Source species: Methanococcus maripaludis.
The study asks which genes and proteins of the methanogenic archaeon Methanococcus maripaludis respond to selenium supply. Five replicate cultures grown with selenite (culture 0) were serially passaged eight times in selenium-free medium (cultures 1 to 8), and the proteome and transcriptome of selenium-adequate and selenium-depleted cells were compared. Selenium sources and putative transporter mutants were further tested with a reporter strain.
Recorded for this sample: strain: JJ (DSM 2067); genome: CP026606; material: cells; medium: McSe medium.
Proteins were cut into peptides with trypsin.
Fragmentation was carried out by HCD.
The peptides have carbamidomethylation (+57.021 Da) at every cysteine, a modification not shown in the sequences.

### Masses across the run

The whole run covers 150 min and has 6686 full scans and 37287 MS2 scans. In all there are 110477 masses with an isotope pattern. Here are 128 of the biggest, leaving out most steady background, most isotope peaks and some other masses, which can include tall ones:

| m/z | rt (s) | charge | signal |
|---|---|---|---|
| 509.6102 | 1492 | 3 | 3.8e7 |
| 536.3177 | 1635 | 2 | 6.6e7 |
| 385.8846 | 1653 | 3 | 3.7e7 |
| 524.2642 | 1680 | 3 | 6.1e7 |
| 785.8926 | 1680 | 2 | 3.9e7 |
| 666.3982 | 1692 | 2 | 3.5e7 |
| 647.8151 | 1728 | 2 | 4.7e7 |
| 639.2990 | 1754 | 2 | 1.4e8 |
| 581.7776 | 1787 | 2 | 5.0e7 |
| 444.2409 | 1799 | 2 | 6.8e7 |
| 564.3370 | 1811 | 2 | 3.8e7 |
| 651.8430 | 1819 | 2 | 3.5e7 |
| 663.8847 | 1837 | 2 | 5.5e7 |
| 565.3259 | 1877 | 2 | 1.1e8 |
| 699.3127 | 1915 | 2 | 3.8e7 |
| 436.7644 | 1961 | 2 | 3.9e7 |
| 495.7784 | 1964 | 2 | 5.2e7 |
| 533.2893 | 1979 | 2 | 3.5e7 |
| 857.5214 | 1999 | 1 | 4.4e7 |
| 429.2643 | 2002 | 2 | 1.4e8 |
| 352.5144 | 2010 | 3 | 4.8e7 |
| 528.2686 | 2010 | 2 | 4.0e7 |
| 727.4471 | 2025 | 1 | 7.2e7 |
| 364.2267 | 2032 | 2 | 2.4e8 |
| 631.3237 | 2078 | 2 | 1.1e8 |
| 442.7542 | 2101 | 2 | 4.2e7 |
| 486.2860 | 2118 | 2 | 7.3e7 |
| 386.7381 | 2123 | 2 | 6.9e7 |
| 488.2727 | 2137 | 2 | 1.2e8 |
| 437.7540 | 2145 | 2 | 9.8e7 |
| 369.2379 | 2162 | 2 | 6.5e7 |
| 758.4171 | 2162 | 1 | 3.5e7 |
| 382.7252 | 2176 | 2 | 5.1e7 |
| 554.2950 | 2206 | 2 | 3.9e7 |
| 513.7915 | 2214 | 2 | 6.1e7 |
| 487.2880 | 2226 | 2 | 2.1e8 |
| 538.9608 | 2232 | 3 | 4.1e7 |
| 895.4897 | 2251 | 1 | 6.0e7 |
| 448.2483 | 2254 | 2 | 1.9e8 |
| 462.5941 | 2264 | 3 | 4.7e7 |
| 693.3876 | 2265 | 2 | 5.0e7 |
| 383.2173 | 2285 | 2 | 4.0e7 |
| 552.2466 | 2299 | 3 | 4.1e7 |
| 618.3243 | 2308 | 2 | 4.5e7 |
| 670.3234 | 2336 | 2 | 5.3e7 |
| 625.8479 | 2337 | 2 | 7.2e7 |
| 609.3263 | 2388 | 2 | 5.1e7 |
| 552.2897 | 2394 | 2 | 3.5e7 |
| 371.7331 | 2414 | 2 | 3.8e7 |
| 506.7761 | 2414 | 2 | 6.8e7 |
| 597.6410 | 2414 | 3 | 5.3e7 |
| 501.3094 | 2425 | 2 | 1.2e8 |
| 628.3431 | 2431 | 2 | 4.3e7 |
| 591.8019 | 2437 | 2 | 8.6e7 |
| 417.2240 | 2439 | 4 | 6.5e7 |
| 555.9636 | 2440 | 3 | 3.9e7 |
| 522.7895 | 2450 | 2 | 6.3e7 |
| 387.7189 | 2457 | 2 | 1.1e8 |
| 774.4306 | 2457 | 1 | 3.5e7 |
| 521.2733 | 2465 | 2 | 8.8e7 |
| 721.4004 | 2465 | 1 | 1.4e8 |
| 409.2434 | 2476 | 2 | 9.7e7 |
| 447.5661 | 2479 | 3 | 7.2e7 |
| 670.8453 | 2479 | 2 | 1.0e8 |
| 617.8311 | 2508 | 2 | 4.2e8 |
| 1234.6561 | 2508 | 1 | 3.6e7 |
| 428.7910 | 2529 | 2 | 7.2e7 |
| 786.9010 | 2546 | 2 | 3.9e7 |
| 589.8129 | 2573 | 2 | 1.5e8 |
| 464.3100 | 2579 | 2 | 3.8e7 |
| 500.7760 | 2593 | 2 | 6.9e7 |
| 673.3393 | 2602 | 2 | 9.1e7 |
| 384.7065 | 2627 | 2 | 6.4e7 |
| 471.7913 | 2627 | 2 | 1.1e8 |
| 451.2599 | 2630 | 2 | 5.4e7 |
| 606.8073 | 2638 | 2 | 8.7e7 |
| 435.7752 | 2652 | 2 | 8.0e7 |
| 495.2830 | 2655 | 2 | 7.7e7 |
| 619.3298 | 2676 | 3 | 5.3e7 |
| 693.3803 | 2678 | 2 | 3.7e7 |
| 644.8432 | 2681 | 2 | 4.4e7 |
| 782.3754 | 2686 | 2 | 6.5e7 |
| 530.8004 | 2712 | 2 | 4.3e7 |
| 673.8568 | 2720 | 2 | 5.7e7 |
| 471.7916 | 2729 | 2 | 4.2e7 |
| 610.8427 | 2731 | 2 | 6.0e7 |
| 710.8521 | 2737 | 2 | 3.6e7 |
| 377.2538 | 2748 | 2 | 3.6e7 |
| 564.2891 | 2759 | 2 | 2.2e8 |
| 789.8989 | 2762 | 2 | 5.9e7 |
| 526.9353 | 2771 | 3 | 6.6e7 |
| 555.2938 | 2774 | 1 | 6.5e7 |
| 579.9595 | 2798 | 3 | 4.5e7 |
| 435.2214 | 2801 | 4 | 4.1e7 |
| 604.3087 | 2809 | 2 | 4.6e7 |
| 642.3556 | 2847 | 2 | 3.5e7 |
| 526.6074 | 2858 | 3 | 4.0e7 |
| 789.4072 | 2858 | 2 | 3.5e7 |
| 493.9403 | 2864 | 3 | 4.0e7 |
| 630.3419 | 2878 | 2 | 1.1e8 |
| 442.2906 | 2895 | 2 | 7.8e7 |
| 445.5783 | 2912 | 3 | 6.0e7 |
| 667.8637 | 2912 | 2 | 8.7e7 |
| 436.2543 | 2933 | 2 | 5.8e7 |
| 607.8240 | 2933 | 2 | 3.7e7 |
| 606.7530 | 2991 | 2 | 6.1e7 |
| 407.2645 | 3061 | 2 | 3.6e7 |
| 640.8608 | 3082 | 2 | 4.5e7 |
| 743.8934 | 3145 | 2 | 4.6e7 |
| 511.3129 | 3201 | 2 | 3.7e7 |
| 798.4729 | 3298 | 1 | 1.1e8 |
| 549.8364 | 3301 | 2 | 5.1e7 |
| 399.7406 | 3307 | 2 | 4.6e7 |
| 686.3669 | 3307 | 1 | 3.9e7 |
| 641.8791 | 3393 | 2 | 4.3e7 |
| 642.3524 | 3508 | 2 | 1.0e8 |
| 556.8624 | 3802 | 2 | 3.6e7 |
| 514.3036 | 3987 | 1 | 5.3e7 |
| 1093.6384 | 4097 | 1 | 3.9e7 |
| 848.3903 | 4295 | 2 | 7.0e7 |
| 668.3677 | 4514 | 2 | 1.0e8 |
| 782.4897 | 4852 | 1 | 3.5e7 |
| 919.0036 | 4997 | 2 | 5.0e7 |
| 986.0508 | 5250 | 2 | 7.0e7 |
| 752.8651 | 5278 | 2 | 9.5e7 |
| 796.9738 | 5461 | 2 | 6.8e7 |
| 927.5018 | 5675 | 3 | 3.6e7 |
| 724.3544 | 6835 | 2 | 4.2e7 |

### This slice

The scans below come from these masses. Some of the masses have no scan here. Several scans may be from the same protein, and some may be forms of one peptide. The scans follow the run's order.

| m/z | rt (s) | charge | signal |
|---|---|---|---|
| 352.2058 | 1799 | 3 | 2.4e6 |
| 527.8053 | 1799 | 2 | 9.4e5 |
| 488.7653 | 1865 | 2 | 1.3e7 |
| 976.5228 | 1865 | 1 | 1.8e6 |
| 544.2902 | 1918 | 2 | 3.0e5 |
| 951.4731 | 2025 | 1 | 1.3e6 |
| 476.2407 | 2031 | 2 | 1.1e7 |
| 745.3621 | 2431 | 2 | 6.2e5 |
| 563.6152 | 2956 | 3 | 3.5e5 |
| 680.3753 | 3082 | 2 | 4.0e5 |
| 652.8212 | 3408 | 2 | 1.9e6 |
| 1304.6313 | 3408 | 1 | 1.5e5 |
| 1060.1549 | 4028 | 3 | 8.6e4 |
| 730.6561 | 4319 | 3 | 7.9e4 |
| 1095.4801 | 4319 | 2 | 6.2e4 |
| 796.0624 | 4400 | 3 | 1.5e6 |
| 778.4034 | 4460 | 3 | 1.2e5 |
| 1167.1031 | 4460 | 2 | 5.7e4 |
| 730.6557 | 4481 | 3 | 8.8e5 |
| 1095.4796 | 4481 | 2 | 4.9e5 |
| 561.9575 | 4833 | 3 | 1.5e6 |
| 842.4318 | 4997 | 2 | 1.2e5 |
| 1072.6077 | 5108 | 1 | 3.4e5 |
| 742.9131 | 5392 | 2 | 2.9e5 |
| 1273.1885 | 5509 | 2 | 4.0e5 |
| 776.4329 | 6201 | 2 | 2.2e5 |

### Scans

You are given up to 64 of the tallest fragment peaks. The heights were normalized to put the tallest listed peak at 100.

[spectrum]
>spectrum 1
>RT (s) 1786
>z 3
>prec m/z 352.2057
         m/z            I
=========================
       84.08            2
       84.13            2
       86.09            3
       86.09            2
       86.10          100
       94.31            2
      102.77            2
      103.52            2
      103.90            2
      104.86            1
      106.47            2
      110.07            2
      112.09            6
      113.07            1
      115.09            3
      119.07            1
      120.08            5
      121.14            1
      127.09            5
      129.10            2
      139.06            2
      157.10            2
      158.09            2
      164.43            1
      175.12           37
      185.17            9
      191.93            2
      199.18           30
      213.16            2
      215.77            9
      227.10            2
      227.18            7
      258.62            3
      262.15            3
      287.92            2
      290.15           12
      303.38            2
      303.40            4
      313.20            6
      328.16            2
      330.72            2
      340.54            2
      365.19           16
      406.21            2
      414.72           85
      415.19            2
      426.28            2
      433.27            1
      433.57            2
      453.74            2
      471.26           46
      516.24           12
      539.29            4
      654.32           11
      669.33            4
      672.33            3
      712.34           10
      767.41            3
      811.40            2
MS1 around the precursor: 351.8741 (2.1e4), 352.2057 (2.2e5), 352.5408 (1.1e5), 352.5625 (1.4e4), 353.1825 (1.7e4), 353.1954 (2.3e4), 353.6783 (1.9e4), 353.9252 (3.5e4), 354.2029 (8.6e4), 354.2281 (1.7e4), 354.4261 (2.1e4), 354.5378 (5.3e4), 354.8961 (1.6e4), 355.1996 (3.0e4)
Best candidate: LLVGRPEDR (secure)
Source protein: Ribonuclease P protein component 1 (rnp1, P60832)
Peak identities: 86.10 imm. L/I, 112.09 imm. R-NH3, 129.10 internal VG-CO, 157.10 internal VG, 158.09 y1-NH3, 175.12 y1, 185.17 internal LV-CO, 199.18 a2, 213.16 internal LV, 227.10 internal PE, 227.18 b2, 258.62 y4 2+, 290.15 y2, 313.20 internal VGR, 328.16 y5-NH3 2+, 365.19 y6 2+, 406.21 y7-NH3 2+, 414.72 y7 2+, 426.28 internal LVGR, 471.26 y8 2+, 516.24 y4, 712.34 y6-NH3, 811.40 y7-NH3

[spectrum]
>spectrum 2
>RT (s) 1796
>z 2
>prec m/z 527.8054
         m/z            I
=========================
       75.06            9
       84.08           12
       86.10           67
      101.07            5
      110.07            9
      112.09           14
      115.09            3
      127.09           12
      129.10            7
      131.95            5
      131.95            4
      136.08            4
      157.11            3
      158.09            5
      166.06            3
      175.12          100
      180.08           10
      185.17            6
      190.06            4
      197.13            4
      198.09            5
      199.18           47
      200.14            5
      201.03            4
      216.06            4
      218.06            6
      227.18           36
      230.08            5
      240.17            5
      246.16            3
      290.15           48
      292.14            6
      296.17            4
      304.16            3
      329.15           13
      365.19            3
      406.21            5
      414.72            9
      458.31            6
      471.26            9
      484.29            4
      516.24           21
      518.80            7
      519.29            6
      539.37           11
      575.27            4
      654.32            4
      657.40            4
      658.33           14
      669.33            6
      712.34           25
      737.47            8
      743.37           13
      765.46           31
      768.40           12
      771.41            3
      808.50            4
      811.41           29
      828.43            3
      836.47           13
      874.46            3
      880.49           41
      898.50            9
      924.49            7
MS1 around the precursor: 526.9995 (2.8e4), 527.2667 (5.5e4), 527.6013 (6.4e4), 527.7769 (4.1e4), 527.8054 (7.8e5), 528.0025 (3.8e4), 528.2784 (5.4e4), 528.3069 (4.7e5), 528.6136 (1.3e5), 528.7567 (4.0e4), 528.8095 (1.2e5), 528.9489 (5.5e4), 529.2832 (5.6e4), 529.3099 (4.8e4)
Same neutral mass as scan 1, in a different charge state and at about the same time. Shared peaks include scan 1's b2, y1, y2, y4, y6 2+, y7 2+ and y8 2+.
Best candidate: LLVGRPEDR (secure)
Source protein: Ribonuclease P protein component 1 (rnp1, P60832)
Peak identities: 86.10 imm. L/I, 112.09 imm. R-NH3, 157.11 y1-H2O, 158.09 y1-NH3, 175.12 y1, 199.18 a2, 227.18 b2, 290.15 y2, 365.19 y6 2+, 406.21 y7-NH3 2+, 414.72 y7 2+, 471.26 y8 2+, 516.24 y4, 518.80 precursor-H2O 2+, 519.29 precursor-NH3 2+, 539.37 b5, 712.34 y6-NH3, 737.47 a7, 765.46 b7, 811.41 y7-NH3, 828.43 y7, 880.49 b8, 924.49 y8-NH3

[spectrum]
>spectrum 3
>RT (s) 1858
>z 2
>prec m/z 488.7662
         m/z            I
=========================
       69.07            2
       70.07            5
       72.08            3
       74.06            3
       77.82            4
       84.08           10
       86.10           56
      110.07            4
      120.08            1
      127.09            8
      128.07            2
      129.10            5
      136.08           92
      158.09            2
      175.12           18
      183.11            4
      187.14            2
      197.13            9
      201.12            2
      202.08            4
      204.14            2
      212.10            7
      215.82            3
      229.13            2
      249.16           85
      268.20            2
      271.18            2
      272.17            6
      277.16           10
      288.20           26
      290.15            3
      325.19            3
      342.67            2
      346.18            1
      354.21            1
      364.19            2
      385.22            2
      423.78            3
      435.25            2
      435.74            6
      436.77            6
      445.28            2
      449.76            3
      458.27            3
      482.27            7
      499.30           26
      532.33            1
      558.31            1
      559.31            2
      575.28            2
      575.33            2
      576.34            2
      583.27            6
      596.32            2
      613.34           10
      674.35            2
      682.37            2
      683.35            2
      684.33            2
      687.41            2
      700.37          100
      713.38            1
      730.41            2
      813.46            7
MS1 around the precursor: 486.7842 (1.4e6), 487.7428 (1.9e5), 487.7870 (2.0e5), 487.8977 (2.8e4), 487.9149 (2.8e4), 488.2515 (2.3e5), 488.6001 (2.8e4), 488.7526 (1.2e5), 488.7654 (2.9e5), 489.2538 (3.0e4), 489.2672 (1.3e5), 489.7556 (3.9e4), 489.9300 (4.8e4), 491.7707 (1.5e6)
Best candidate: YISNPNIR (secure)
Source protein: Tetrahydromethanopterin S-methyltransferase subunit A (mtrA, Q6LWZ0)
Peak identities: 70.07 imm. P, 86.10 imm. L/I, 136.08 imm. Y, 158.09 y1-NH3, 175.12 y1, 183.11 internal IS-H2O, 201.12 internal IS, 202.08 internal SN, 212.10 internal NP, 249.16 a2, 271.18 y2-NH3, 277.16 b2, 288.20 y2, 325.19 internal PNI, 346.18 b3-H2O, 364.19 b3, 385.22 y3-NH3, 482.27 y4-NH3, 499.30 y4, 575.28 b5, 596.32 y5-NH3, 613.34 y5, 682.37 y6-H2O, 683.35 y6-NH3, 700.37 y6, 813.46 y7

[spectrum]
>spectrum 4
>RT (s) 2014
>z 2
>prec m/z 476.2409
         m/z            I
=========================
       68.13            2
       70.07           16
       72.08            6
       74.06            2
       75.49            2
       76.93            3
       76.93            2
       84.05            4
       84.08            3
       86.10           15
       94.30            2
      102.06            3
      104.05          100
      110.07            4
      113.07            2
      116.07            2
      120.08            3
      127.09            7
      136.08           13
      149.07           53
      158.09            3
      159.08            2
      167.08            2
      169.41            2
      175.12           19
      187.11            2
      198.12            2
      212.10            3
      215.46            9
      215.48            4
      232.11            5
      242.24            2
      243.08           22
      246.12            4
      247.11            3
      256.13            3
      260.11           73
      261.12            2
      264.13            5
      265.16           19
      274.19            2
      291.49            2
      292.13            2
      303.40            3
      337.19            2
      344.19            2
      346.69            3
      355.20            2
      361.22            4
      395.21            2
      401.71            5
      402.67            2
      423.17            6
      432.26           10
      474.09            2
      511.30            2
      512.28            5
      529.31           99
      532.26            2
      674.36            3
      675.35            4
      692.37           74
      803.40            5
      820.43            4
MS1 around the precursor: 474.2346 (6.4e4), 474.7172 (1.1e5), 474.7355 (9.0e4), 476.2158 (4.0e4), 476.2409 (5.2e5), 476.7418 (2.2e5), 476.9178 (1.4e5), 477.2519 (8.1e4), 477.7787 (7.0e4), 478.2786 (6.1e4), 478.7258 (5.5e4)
Best candidate: MQYPASVR (secure)
Source protein: F420-non-reducing hydrogenase vhu iron-sulfur subunit D (vhuD, Q6LWL3)
Peak identities: 70.07 imm. P, 72.08 imm. V, 84.05 imm. Q-NH3, 104.05 imm. M, 136.08 imm. Y, 158.09 y1-NH3, 159.08 internal AS, 175.12 y1, 187.11 internal SV, 232.11 a2, 243.08 b2-NH3, 256.13 internal PAS, 260.11 b2, 261.12 internal YP, 264.13 internal QY-CO, 265.16 y5 2+, 274.19 y2, 292.13 internal QY, 344.19 y3-NH3, 346.69 y6 2+, 355.20 internal PASV, 361.22 y3, 401.71 y7-H2O 2+, 423.17 b3, 432.26 y4, 511.30 y5-H2O, 512.28 y5-NH3, 529.31 y5, 674.36 y6-H2O, 675.35 y6-NH3, 692.37 y6, 803.40 y7-NH3, 820.43 y7

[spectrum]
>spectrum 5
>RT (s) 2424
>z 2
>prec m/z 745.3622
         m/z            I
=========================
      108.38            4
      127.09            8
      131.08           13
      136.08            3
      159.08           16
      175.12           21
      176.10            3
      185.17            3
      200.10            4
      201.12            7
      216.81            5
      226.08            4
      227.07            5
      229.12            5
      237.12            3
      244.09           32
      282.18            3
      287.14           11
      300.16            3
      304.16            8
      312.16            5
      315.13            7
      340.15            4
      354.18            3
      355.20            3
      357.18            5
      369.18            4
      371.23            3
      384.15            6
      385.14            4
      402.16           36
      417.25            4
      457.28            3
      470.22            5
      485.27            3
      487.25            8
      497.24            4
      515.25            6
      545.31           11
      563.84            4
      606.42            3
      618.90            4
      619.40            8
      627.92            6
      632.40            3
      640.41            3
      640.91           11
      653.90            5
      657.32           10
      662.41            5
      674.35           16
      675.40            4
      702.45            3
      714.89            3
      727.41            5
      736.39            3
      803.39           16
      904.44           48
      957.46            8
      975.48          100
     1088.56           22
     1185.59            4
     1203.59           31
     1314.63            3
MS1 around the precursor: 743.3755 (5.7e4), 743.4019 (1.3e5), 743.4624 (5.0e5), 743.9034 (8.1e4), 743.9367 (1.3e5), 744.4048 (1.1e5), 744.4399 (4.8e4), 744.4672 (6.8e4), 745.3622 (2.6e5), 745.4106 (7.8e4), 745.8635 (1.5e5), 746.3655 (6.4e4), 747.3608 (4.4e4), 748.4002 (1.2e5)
Best candidate: SAQDIATEEQIER (secure)
Source protein: DNA primase large subunit PriL (priL, A0A7J9PUD4)
Peak identities: 131.08 a2, 159.08 b2, 175.12 y1, 200.10 internal AQ, 201.12 internal DI-CO, 229.12 internal DI, 244.09 internal QD, 287.14 b3, 300.16 internal DIA, 304.16 y2, 315.13 internal AQD, 357.18 internal QDI, 384.15 b4-H2O, 385.14 b4-NH3, 402.16 b4, 417.25 y3, 487.25 a5, 497.24 b5-H2O, 515.25 b5, 545.31 y4, 657.32 y5-NH3, 674.35 y5, 803.39 y6, 904.44 y7, 957.46 y8-H2O, 975.48 y8, 1088.56 y9, 1185.59 y10-H2O, 1203.59 y10, 1314.63 y11-NH3

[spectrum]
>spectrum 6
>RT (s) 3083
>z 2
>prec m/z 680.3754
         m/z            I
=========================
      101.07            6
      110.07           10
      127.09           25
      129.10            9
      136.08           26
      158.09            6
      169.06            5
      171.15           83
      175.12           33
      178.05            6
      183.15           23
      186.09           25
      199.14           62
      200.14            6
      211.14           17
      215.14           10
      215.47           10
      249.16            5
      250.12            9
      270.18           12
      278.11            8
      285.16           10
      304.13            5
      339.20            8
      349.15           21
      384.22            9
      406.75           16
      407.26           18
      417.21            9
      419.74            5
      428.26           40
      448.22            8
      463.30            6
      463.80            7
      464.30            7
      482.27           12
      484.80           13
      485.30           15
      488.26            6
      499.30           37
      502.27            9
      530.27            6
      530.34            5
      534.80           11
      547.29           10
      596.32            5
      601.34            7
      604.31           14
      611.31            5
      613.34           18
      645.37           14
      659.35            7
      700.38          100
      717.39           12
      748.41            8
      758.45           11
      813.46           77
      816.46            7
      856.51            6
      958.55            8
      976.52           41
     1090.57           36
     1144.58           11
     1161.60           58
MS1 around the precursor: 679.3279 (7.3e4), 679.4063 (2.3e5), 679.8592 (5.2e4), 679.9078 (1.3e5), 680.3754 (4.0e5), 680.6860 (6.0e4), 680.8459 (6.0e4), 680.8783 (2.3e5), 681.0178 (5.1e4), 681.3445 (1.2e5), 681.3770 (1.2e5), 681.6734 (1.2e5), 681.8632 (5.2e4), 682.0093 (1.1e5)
Compared with scan 3, the neutral mass is about 383.22 Da heavier. Shared peaks include that scan's y1, y4, y5, y6 and y7.
Best candidate: VVANYISNPNIR (secure)
Source protein: Tetrahydromethanopterin S-methyltransferase subunit A (mtrA, Q6LWZ0)
Peak identities: 136.08 imm. Y, 158.09 y1-NH3, 171.15 a2, 175.12 y1, 186.09 internal AN, 199.14 b2, 250.12 internal NY-CO, 270.18 b3, 278.11 internal NY, 285.16 internal VAN, 349.15 internal ANY, 384.22 b4, 448.22 internal VANY, 482.27 y4-NH3, 499.30 y4, 530.27 b5-NH3, 547.29 b5, 596.32 y5-NH3, 613.34 y5, 700.38 y6, 813.46 y7, 976.52 y8, 1090.57 y9, 1144.58 y10-NH3, 1161.60 y10

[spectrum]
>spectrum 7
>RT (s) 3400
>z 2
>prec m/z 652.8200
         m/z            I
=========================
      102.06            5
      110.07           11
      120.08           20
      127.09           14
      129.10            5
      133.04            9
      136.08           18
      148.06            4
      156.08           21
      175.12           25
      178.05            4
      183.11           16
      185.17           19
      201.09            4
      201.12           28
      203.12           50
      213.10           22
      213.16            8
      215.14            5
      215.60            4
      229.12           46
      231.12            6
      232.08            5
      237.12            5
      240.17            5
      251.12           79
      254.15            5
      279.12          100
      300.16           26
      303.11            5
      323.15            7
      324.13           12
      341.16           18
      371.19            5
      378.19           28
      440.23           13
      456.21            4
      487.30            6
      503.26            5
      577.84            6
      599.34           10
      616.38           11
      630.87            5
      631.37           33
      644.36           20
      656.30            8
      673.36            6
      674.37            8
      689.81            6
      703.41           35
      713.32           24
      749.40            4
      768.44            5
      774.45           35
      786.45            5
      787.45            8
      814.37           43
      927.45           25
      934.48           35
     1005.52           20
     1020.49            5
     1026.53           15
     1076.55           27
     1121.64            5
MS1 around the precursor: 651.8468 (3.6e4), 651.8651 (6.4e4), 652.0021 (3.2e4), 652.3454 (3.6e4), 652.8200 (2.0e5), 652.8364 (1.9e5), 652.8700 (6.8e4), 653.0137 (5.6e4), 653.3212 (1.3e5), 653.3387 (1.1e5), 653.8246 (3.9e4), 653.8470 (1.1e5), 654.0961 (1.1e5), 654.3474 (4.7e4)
Best candidate: FMVITGSEVQGH (secure)
Source protein: Tetrahydromethanopterin S-methyltransferase subunit A (mtrA, Q6LWZ0)
Peak identities: 102.06 imm. E, 110.07 imm. H, 120.08 imm. F, 156.08 y1, 185.17 internal VI-CO, 201.12 internal EV-CO, 213.10 y2, 213.16 internal VI, 215.14 internal IT, 229.12 internal EV, 231.12 internal MV, 251.12 a2, 279.12 b2, 323.15 y3-H2O, 324.13 y3-NH3, 341.16 y3, 378.19 b3, 440.23 y4, 656.30 y6, 713.32 y7, 814.37 y8, 927.45 y9, 1026.53 y10

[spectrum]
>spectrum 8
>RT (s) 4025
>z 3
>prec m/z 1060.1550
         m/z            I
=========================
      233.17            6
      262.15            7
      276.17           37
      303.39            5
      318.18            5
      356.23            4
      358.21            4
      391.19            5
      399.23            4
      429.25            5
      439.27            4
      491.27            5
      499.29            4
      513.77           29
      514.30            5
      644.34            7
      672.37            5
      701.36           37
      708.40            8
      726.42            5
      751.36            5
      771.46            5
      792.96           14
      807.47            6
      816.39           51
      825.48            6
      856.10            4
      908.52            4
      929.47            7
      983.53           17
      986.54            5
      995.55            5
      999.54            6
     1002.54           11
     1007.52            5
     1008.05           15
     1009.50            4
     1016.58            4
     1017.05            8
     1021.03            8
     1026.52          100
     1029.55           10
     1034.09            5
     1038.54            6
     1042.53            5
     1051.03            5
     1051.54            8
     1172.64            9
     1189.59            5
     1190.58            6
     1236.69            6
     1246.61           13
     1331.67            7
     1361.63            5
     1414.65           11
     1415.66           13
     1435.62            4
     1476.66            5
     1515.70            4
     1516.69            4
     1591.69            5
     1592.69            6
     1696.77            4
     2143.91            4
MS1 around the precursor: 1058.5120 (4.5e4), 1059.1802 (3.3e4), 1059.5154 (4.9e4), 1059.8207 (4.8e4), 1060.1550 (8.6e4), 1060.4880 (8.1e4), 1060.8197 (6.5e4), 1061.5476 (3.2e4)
Best candidate: no reliable match

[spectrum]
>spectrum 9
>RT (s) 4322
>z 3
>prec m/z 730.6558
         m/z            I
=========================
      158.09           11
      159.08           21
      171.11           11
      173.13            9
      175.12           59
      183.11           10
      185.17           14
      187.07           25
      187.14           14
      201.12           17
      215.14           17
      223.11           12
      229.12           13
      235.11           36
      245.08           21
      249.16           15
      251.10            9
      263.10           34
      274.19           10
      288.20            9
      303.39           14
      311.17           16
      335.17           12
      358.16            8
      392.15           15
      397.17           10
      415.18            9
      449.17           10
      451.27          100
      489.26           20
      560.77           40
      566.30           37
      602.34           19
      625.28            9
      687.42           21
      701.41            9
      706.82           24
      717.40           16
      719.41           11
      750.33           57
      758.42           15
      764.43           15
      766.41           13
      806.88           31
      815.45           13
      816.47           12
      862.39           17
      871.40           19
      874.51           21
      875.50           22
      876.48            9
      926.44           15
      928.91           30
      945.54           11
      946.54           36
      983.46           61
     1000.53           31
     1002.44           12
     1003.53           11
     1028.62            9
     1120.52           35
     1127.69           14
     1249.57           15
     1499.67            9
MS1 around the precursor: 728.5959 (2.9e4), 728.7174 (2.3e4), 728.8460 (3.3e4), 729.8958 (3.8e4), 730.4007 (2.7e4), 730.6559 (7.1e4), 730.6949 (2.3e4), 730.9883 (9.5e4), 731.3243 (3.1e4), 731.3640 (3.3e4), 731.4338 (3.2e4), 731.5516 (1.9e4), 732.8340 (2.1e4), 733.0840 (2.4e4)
Best candidate: ADFDELSYEHGCSLDYLR (secure)
Source protein: DNA-directed RNA polymerase subunit Rpo4 (rpo4, A0A7J9NNC8)
Peak identities: 158.09 y1-NH3, 159.08 a2, 173.13 internal LS-CO, 175.12 y1, 183.11 internal LS-H2O, 187.07 b2, 201.12 internal LS, 223.11 internal SY-CO, 229.12 internal LD, 235.11 internal DF-CO, 245.08 internal DE, 251.10 internal SY, 263.10 internal DF, 288.20 y2, 358.16 internal DEL, 392.15 internal FDE, 449.17 b4, 451.27 y3, 560.77 y9 2+, 566.30 y4, 625.28 y10 2+, 706.82 y11 2+, 750.33 y12 2+, 766.41 y6, 806.88 y13 2+, 862.39 y14-H2O 2+, 871.40 y14 2+, 926.44 y7, 928.91 y15 2+, 983.46 y8, 1002.44 y16 2+, 1120.52 y9, 1249.57 y10, 1499.67 y12

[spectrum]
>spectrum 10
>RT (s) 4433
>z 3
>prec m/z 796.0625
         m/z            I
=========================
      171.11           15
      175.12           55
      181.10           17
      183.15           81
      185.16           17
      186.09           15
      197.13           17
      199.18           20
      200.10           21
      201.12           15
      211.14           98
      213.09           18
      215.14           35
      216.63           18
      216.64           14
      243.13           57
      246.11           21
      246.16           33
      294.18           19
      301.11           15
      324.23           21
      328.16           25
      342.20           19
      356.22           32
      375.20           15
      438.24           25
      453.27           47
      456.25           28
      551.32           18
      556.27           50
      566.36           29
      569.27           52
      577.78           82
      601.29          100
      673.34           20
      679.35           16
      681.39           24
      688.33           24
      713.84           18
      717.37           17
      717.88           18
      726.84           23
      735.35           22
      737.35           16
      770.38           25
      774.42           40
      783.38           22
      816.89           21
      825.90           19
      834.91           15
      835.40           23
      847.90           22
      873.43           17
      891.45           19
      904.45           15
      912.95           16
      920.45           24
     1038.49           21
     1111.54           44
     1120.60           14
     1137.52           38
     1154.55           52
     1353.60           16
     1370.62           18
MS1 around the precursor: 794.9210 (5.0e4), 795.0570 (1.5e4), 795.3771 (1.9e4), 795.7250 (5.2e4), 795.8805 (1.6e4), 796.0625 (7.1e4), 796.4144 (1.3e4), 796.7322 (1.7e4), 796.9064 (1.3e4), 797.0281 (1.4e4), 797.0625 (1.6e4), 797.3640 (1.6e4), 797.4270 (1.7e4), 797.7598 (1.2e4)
Best candidate: no confident match

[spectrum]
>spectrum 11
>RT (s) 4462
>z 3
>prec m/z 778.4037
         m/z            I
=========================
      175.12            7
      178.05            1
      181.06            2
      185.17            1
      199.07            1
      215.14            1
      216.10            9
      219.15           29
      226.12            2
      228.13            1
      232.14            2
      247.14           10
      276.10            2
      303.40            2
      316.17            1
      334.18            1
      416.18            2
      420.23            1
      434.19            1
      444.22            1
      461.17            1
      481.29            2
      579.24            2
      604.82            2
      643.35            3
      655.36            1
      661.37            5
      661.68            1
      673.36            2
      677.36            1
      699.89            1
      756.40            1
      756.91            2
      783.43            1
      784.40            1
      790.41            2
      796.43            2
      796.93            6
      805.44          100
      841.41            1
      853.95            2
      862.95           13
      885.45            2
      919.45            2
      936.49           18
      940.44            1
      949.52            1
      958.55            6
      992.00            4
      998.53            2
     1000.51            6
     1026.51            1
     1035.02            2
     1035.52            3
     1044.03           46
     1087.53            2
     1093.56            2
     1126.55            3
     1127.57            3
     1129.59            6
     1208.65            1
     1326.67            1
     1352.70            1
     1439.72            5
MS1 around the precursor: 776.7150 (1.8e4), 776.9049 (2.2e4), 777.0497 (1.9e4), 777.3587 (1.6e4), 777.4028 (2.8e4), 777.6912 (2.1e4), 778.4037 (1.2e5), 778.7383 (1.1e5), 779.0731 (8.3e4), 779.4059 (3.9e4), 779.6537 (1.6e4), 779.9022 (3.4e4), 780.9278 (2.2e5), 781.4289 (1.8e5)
Best candidate: FVSQFDPNLRPIEEGTITNR (secure)
Source protein: DNA primase large subunit PriL (priL, A0A7J9PUD4)
Peak identities: 175.12 y1, 215.14 internal TI, 216.10 internal SQ, 219.15 a2, 228.13 internal NL, 247.14 b2, 316.17 b3-H2O, 334.18 b3, 444.22 b4-H2O, 481.29 internal PNLR, 643.35 y11 2+, 661.37 y6, 699.89 y12 2+, 756.91 y13 2+, 790.41 y7, 796.43 y14-H2O 2+, 796.93 y14-NH3 2+, 805.44 y14 2+, 853.95 y15-H2O 2+, 862.95 y15 2+, 919.45 y8, 936.49 y16 2+, 992.00 y17-NH3 2+, 1000.51 y17 2+, 1035.02 y18-H2O 2+, 1035.52 y18-NH3 2+, 1044.03 y18 2+, 1093.56 y19 2+, 1129.59 y10

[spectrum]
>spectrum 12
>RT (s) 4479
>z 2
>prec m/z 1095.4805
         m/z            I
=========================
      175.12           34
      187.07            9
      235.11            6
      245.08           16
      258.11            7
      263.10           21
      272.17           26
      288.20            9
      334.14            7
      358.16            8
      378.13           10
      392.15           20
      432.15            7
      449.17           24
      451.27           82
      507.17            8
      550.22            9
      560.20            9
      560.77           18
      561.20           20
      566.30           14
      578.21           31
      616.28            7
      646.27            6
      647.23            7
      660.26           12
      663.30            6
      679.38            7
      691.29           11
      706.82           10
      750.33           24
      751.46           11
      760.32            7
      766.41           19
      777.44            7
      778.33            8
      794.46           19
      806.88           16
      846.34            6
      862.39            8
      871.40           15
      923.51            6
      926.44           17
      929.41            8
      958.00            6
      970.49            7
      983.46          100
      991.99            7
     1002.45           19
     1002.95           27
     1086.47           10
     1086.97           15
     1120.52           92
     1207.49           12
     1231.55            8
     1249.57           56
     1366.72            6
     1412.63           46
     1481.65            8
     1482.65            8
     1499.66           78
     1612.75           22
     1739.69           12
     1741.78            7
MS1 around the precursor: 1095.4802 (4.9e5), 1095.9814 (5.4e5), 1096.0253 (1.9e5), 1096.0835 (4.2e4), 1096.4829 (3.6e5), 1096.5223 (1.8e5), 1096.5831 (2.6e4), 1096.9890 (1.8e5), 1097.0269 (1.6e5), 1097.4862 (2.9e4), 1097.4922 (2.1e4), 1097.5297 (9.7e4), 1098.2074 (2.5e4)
Same neutral mass as scan 9, in a different charge state, but 3 min later. Shared peaks include scan 9's y9 2+, y10, y11 2+, y12, y12 2+, y13 2+, y14 2+ and y16 2+.
Best candidate: ADFDELSYEHGCSLDYLR (secure)
Source protein: DNA-directed RNA polymerase subunit Rpo4 (rpo4, A0A7J9NNC8)
Peak identities: 175.12 y1, 187.07 b2, 235.11 internal DF-CO, 245.08 internal DE, 263.10 internal DF, 288.20 y2, 334.14 b3, 358.16 internal DEL, 378.13 internal DFD, 392.15 internal FDE, 449.17 b4, 451.27 y3, 507.17 internal DFDE, 550.22 a5, 560.20 b5-H2O, 560.77 y9 2+, 566.30 y4, 578.21 b5, 616.28 y10-H2O 2+, 663.30 a6, 679.38 y5, 691.29 b6, 706.82 y11 2+, 750.33 y12 2+, 760.32 b7-H2O, 766.41 y6, 778.33 b7, 806.88 y13 2+, 862.39 y14-H2O 2+, 871.40 y14 2+, 926.44 y7, 983.46 y8, 1002.45 y16 2+, 1002.95 y16 2+ M+1, 1086.47 precursor-H2O 2+, 1086.97 precursor-NH3 2+, 1120.52 y9, 1207.49 b10, 1231.55 y10-H2O, 1249.57 y10, 1412.63 y11, 1481.65 y12-H2O, 1482.65 y12-NH3, 1499.66 y12, 1612.75 y13, 1739.69 b15, 1741.78 y14

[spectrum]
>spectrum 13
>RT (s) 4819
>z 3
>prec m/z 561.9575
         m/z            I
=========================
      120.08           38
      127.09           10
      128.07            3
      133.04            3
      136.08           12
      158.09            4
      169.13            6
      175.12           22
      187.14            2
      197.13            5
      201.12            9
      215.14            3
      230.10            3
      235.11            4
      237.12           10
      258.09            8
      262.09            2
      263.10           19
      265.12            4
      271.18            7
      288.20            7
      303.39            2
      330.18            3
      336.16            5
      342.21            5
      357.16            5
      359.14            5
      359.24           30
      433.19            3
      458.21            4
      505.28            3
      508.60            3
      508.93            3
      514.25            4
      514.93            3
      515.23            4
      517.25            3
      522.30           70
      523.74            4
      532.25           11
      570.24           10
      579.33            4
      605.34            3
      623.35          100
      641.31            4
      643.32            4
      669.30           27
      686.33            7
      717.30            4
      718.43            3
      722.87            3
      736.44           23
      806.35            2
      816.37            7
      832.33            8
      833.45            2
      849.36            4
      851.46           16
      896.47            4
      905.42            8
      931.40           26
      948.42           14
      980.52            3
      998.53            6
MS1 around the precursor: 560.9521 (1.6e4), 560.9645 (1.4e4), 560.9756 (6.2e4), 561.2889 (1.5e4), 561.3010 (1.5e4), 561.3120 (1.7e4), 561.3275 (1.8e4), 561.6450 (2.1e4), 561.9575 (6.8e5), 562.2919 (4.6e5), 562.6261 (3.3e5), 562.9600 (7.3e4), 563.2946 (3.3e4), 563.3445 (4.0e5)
Best candidate: VPCTGK(+43.01)FDITYALR (probable)
Source protein: F420-non-reducing hydrogenase vhu iron-sulfur subunit D (vhuD, Q6LWL3)
Peak identities: 120.08 imm. F, 133.04 imm. C(cam), 136.08 imm. Y, 158.09 y1-NH3, 169.13 a2, 175.12 y1, 187.14 internal IT-CO, 197.13 b2, 215.14 internal IT, 230.10 internal PC-CO, 235.11 internal YA, 237.12 internal TY-CO, 258.09 internal PC, 262.09 internal CT, 263.10 internal FD, 265.12 internal TY, 271.18 y2-NH3, 288.20 y2, 336.16 internal TYA, 342.21 y3-NH3, 357.16 b3, 359.14 internal PCT, 359.24 y3, 458.21 b4, 505.28 y4-NH3, 515.23 b5, 522.30 y4, 605.34 y5-H2O, 623.35 y5, 669.30 b6-NH3, 686.33 b6, 718.43 y6-H2O, 736.44 y6, 816.37 b7-NH3, 833.45 y7-H2O, 851.46 y7, 931.40 b8-NH3, 948.42 b8, 980.52 y8-H2O, 998.53 y8

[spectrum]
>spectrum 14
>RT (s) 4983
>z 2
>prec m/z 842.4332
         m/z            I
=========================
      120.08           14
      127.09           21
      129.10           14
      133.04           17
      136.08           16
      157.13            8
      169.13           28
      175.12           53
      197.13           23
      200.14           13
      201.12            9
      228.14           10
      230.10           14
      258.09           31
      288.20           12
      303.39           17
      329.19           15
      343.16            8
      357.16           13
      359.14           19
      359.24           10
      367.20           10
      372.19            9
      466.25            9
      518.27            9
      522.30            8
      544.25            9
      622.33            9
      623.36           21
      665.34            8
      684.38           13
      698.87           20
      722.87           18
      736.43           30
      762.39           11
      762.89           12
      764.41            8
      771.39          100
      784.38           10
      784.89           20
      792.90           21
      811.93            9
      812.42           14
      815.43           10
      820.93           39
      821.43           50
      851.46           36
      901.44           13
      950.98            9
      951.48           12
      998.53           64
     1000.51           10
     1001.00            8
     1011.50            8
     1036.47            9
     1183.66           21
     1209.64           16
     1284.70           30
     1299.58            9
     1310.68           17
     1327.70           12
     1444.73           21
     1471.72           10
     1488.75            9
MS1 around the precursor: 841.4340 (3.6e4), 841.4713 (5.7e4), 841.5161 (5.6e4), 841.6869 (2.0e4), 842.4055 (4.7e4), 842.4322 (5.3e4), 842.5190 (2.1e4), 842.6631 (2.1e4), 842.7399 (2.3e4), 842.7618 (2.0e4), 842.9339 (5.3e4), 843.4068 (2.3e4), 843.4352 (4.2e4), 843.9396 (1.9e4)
Same neutral mass as scan 13, in a different charge state, but 3 min later. A modification may sit on another residue here, which would move the fragments between the two sites. Shared peaks include scan 13's y1, y2, y3, y4, y5, y6, y7 and y8.
Best candidate: (+43.01)-VPCTGKFDITYALR (favoured) / VPCTGK(+43.01)FDITYALR (outside chance)
The fragments leave the site open.
Source protein: F420-non-reducing hydrogenase vhu iron-sulfur subunit D (vhuD, Q6LWL3)
Peak identities for the first candidate: 120.08 imm. F, 133.04 imm. C(cam), 136.08 imm. Y, 175.12 y1, 230.10 internal PC-CO, 258.09 internal PC, 288.20 y2, 359.14 internal PCT, 359.24 y3, 522.30 y4, 544.25 internal PCTGK, 623.36 y5, 722.87 y12 2+, 736.43 y6, 762.39 y13-H2O 2+, 762.89 y13-H2O 2+ M+1, 771.39 y13 2+, 851.46 y7, 998.53 y8, 1183.66 y10, 1284.70 y11, 1444.73 y12

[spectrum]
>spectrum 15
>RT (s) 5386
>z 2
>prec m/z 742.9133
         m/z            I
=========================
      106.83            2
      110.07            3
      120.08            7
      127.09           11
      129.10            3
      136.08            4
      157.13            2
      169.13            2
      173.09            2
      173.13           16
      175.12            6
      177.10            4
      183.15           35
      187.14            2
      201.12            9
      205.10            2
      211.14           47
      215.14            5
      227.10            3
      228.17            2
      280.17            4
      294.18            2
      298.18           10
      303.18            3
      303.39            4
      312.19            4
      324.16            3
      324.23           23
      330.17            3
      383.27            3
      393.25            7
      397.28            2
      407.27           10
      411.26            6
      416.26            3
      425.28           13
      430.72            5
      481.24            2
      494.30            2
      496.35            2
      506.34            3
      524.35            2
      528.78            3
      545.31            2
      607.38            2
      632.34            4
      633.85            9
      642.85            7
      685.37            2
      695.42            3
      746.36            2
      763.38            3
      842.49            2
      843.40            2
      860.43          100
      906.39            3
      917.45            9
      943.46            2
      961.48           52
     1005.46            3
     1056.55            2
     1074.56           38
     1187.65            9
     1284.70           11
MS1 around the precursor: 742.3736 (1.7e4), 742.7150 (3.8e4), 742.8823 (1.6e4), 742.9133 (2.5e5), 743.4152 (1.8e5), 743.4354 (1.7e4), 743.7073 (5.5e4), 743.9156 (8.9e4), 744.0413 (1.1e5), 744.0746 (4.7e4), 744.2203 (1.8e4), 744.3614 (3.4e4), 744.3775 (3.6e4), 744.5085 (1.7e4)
Best candidate: SLPLLTPMSEIAGR (secure)
Source protein: Alanine dehydrogenase (ald, Q6LX40)
Peak identities: 173.13 a2, 175.12 y1, 183.15 internal LP-CO, 187.14 internal LT-CO, 201.12 b2, 211.14 internal LP, 215.14 internal LT, 280.17 b3-H2O, 294.18 internal LTP-H2O, 298.18 b3, 303.18 y3, 312.19 internal LTP, 324.23 internal LPL, 330.17 internal SEI, 383.27 a4, 393.25 b4-H2O, 411.26 b4, 416.26 y4, 425.28 internal PLLT, 430.72 y8 2+, 481.24 y9 2+, 496.35 a5, 506.34 b5-H2O, 524.35 b5, 528.78 y10-H2O 2+, 545.31 y5, 607.38 b6-H2O, 632.34 y6, 633.85 y12-H2O 2+, 642.85 y12 2+, 763.38 y7, 843.40 y8-NH3, 860.43 y8, 943.46 y9-H2O, 961.48 y9, 1056.55 y10-H2O, 1074.56 y10, 1187.65 y11, 1284.70 y12

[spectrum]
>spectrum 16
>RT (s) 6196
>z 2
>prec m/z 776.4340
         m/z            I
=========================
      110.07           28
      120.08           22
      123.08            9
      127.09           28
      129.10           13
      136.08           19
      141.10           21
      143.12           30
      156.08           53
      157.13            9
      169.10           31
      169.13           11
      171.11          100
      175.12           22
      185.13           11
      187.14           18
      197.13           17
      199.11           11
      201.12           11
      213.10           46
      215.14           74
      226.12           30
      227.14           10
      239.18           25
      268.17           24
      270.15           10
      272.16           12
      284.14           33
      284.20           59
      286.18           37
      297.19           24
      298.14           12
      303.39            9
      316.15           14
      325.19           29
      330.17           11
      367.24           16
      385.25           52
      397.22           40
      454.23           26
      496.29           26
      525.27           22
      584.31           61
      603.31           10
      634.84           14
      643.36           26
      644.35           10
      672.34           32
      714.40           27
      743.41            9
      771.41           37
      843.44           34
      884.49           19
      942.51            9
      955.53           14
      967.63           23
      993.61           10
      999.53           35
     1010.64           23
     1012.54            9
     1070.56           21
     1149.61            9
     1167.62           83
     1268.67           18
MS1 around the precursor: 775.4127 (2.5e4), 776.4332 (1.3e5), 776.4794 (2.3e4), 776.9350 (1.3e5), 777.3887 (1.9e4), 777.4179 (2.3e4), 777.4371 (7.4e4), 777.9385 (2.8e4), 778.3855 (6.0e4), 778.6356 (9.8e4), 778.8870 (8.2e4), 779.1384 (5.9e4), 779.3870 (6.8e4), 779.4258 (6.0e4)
Best candidate: VAITPAGVEAFVLAGH (secure)
Source protein: Alanine dehydrogenase (ald, Q6LX40)
Peak identities: 110.07 imm. H, 120.08 imm. F, 141.10 internal PA-CO, 143.12 a2, 156.08 y1, 157.13 internal AI-CO, 169.10 internal PA, 171.11 b2, 185.13 internal AI, 187.14 internal IT-CO, 197.13 internal IT-H2O, 199.11 internal TP, 213.10 y2, 215.14 internal IT, 226.12 internal PAG, 268.17 internal AIT-H2O, 270.15 internal TPA, 284.14 y3, 284.20 b3, 286.18 internal AIT, 325.19 internal PAGV, 367.24 b4-H2O, 385.25 b4, 397.22 y4, 454.23 internal PAGVE, 496.29 y5, 525.27 internal PAGVEA, 584.31 y12 2+, 634.84 y13 2+, 643.36 y6, 714.40 y7, 843.44 y8, 942.51 y9, 999.53 y10, 1070.56 y11, 1149.61 y12-H2O, 1167.62 y12, 1268.67 y13

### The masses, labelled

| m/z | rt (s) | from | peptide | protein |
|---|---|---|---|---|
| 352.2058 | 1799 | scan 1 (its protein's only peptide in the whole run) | LLVGRPEDR | rnp1 (rests on one peptide) |
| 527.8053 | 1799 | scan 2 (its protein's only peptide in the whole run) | LLVGRPEDR | rnp1 (rests on one peptide) |
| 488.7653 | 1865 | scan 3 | YISNPNIR | mtrA |
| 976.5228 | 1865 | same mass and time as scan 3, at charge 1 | YISNPNIR | mtrA |
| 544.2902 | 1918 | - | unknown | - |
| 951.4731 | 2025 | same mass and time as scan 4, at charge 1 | MQYPASVR | vhuD |
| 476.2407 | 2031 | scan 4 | MQYPASVR | vhuD |
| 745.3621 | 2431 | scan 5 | SAQDIATEEQIER | priL |
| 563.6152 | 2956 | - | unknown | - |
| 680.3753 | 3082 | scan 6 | VVANYISNPNIR | mtrA |
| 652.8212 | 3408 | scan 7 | FMVITGSEVQGH | mtrA |
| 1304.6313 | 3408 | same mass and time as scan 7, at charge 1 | FMVITGSEVQGH | mtrA |
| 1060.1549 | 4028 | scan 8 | unknown | - |
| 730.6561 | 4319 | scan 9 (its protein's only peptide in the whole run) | ADFDELSYEHGCSLDYLR | rpo4 (rests on one peptide) |
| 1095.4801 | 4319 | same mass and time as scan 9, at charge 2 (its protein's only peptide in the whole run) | ADFDELSYEHGCSLDYLR | rpo4 (rests on one peptide) |
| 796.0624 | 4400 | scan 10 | unknown | - |
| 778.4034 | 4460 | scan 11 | FVSQFDPNLRPIEEGTITNR | priL |
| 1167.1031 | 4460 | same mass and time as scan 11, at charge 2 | FVSQFDPNLRPIEEGTITNR | priL |
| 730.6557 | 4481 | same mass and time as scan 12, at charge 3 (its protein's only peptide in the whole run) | ADFDELSYEHGCSLDYLR | rpo4 (rests on one peptide) |
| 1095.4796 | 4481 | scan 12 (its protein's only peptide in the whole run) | ADFDELSYEHGCSLDYLR | rpo4 (rests on one peptide) |
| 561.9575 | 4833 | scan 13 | VPCTGK(+43.01)FDITYALR | vhuD |
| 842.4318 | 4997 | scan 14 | (+43.01)-VPCTGKFDITYALR (site uncertain) | vhuD |
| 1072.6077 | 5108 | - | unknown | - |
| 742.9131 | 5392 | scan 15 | SLPLLTPMSEIAGR | ald |
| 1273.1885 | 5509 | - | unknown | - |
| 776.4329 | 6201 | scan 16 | VAITPAGVEAFVLAGH | ald |

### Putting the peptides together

- Scans 3, 6 and 7: 3 peptides of Tetrahydromethanopterin S-methyltransferase subunit A (mtrA, Q6LWZ0). These scans cover residues 62-85 of its 239 residues.
- Scans 4, 13 and 14: 2 peptides of F420-non-reducing hydrogenase vhu iron-sulfur subunit D (vhuD, Q6LWL3). These scans cover residues 27-34 and 38-51 of its 134 residues.
- Scans 5 and 11: 2 peptides of DNA primase large subunit PriL (priL, A0A7J9PUD4). These scans cover residues 258-290 of its 377 residues.
- Scans 15 and 16: 2 peptides of Alanine dehydrogenase (ald, Q6LX40). These scans cover residues 16-31 and 126-139 of its 373 residues.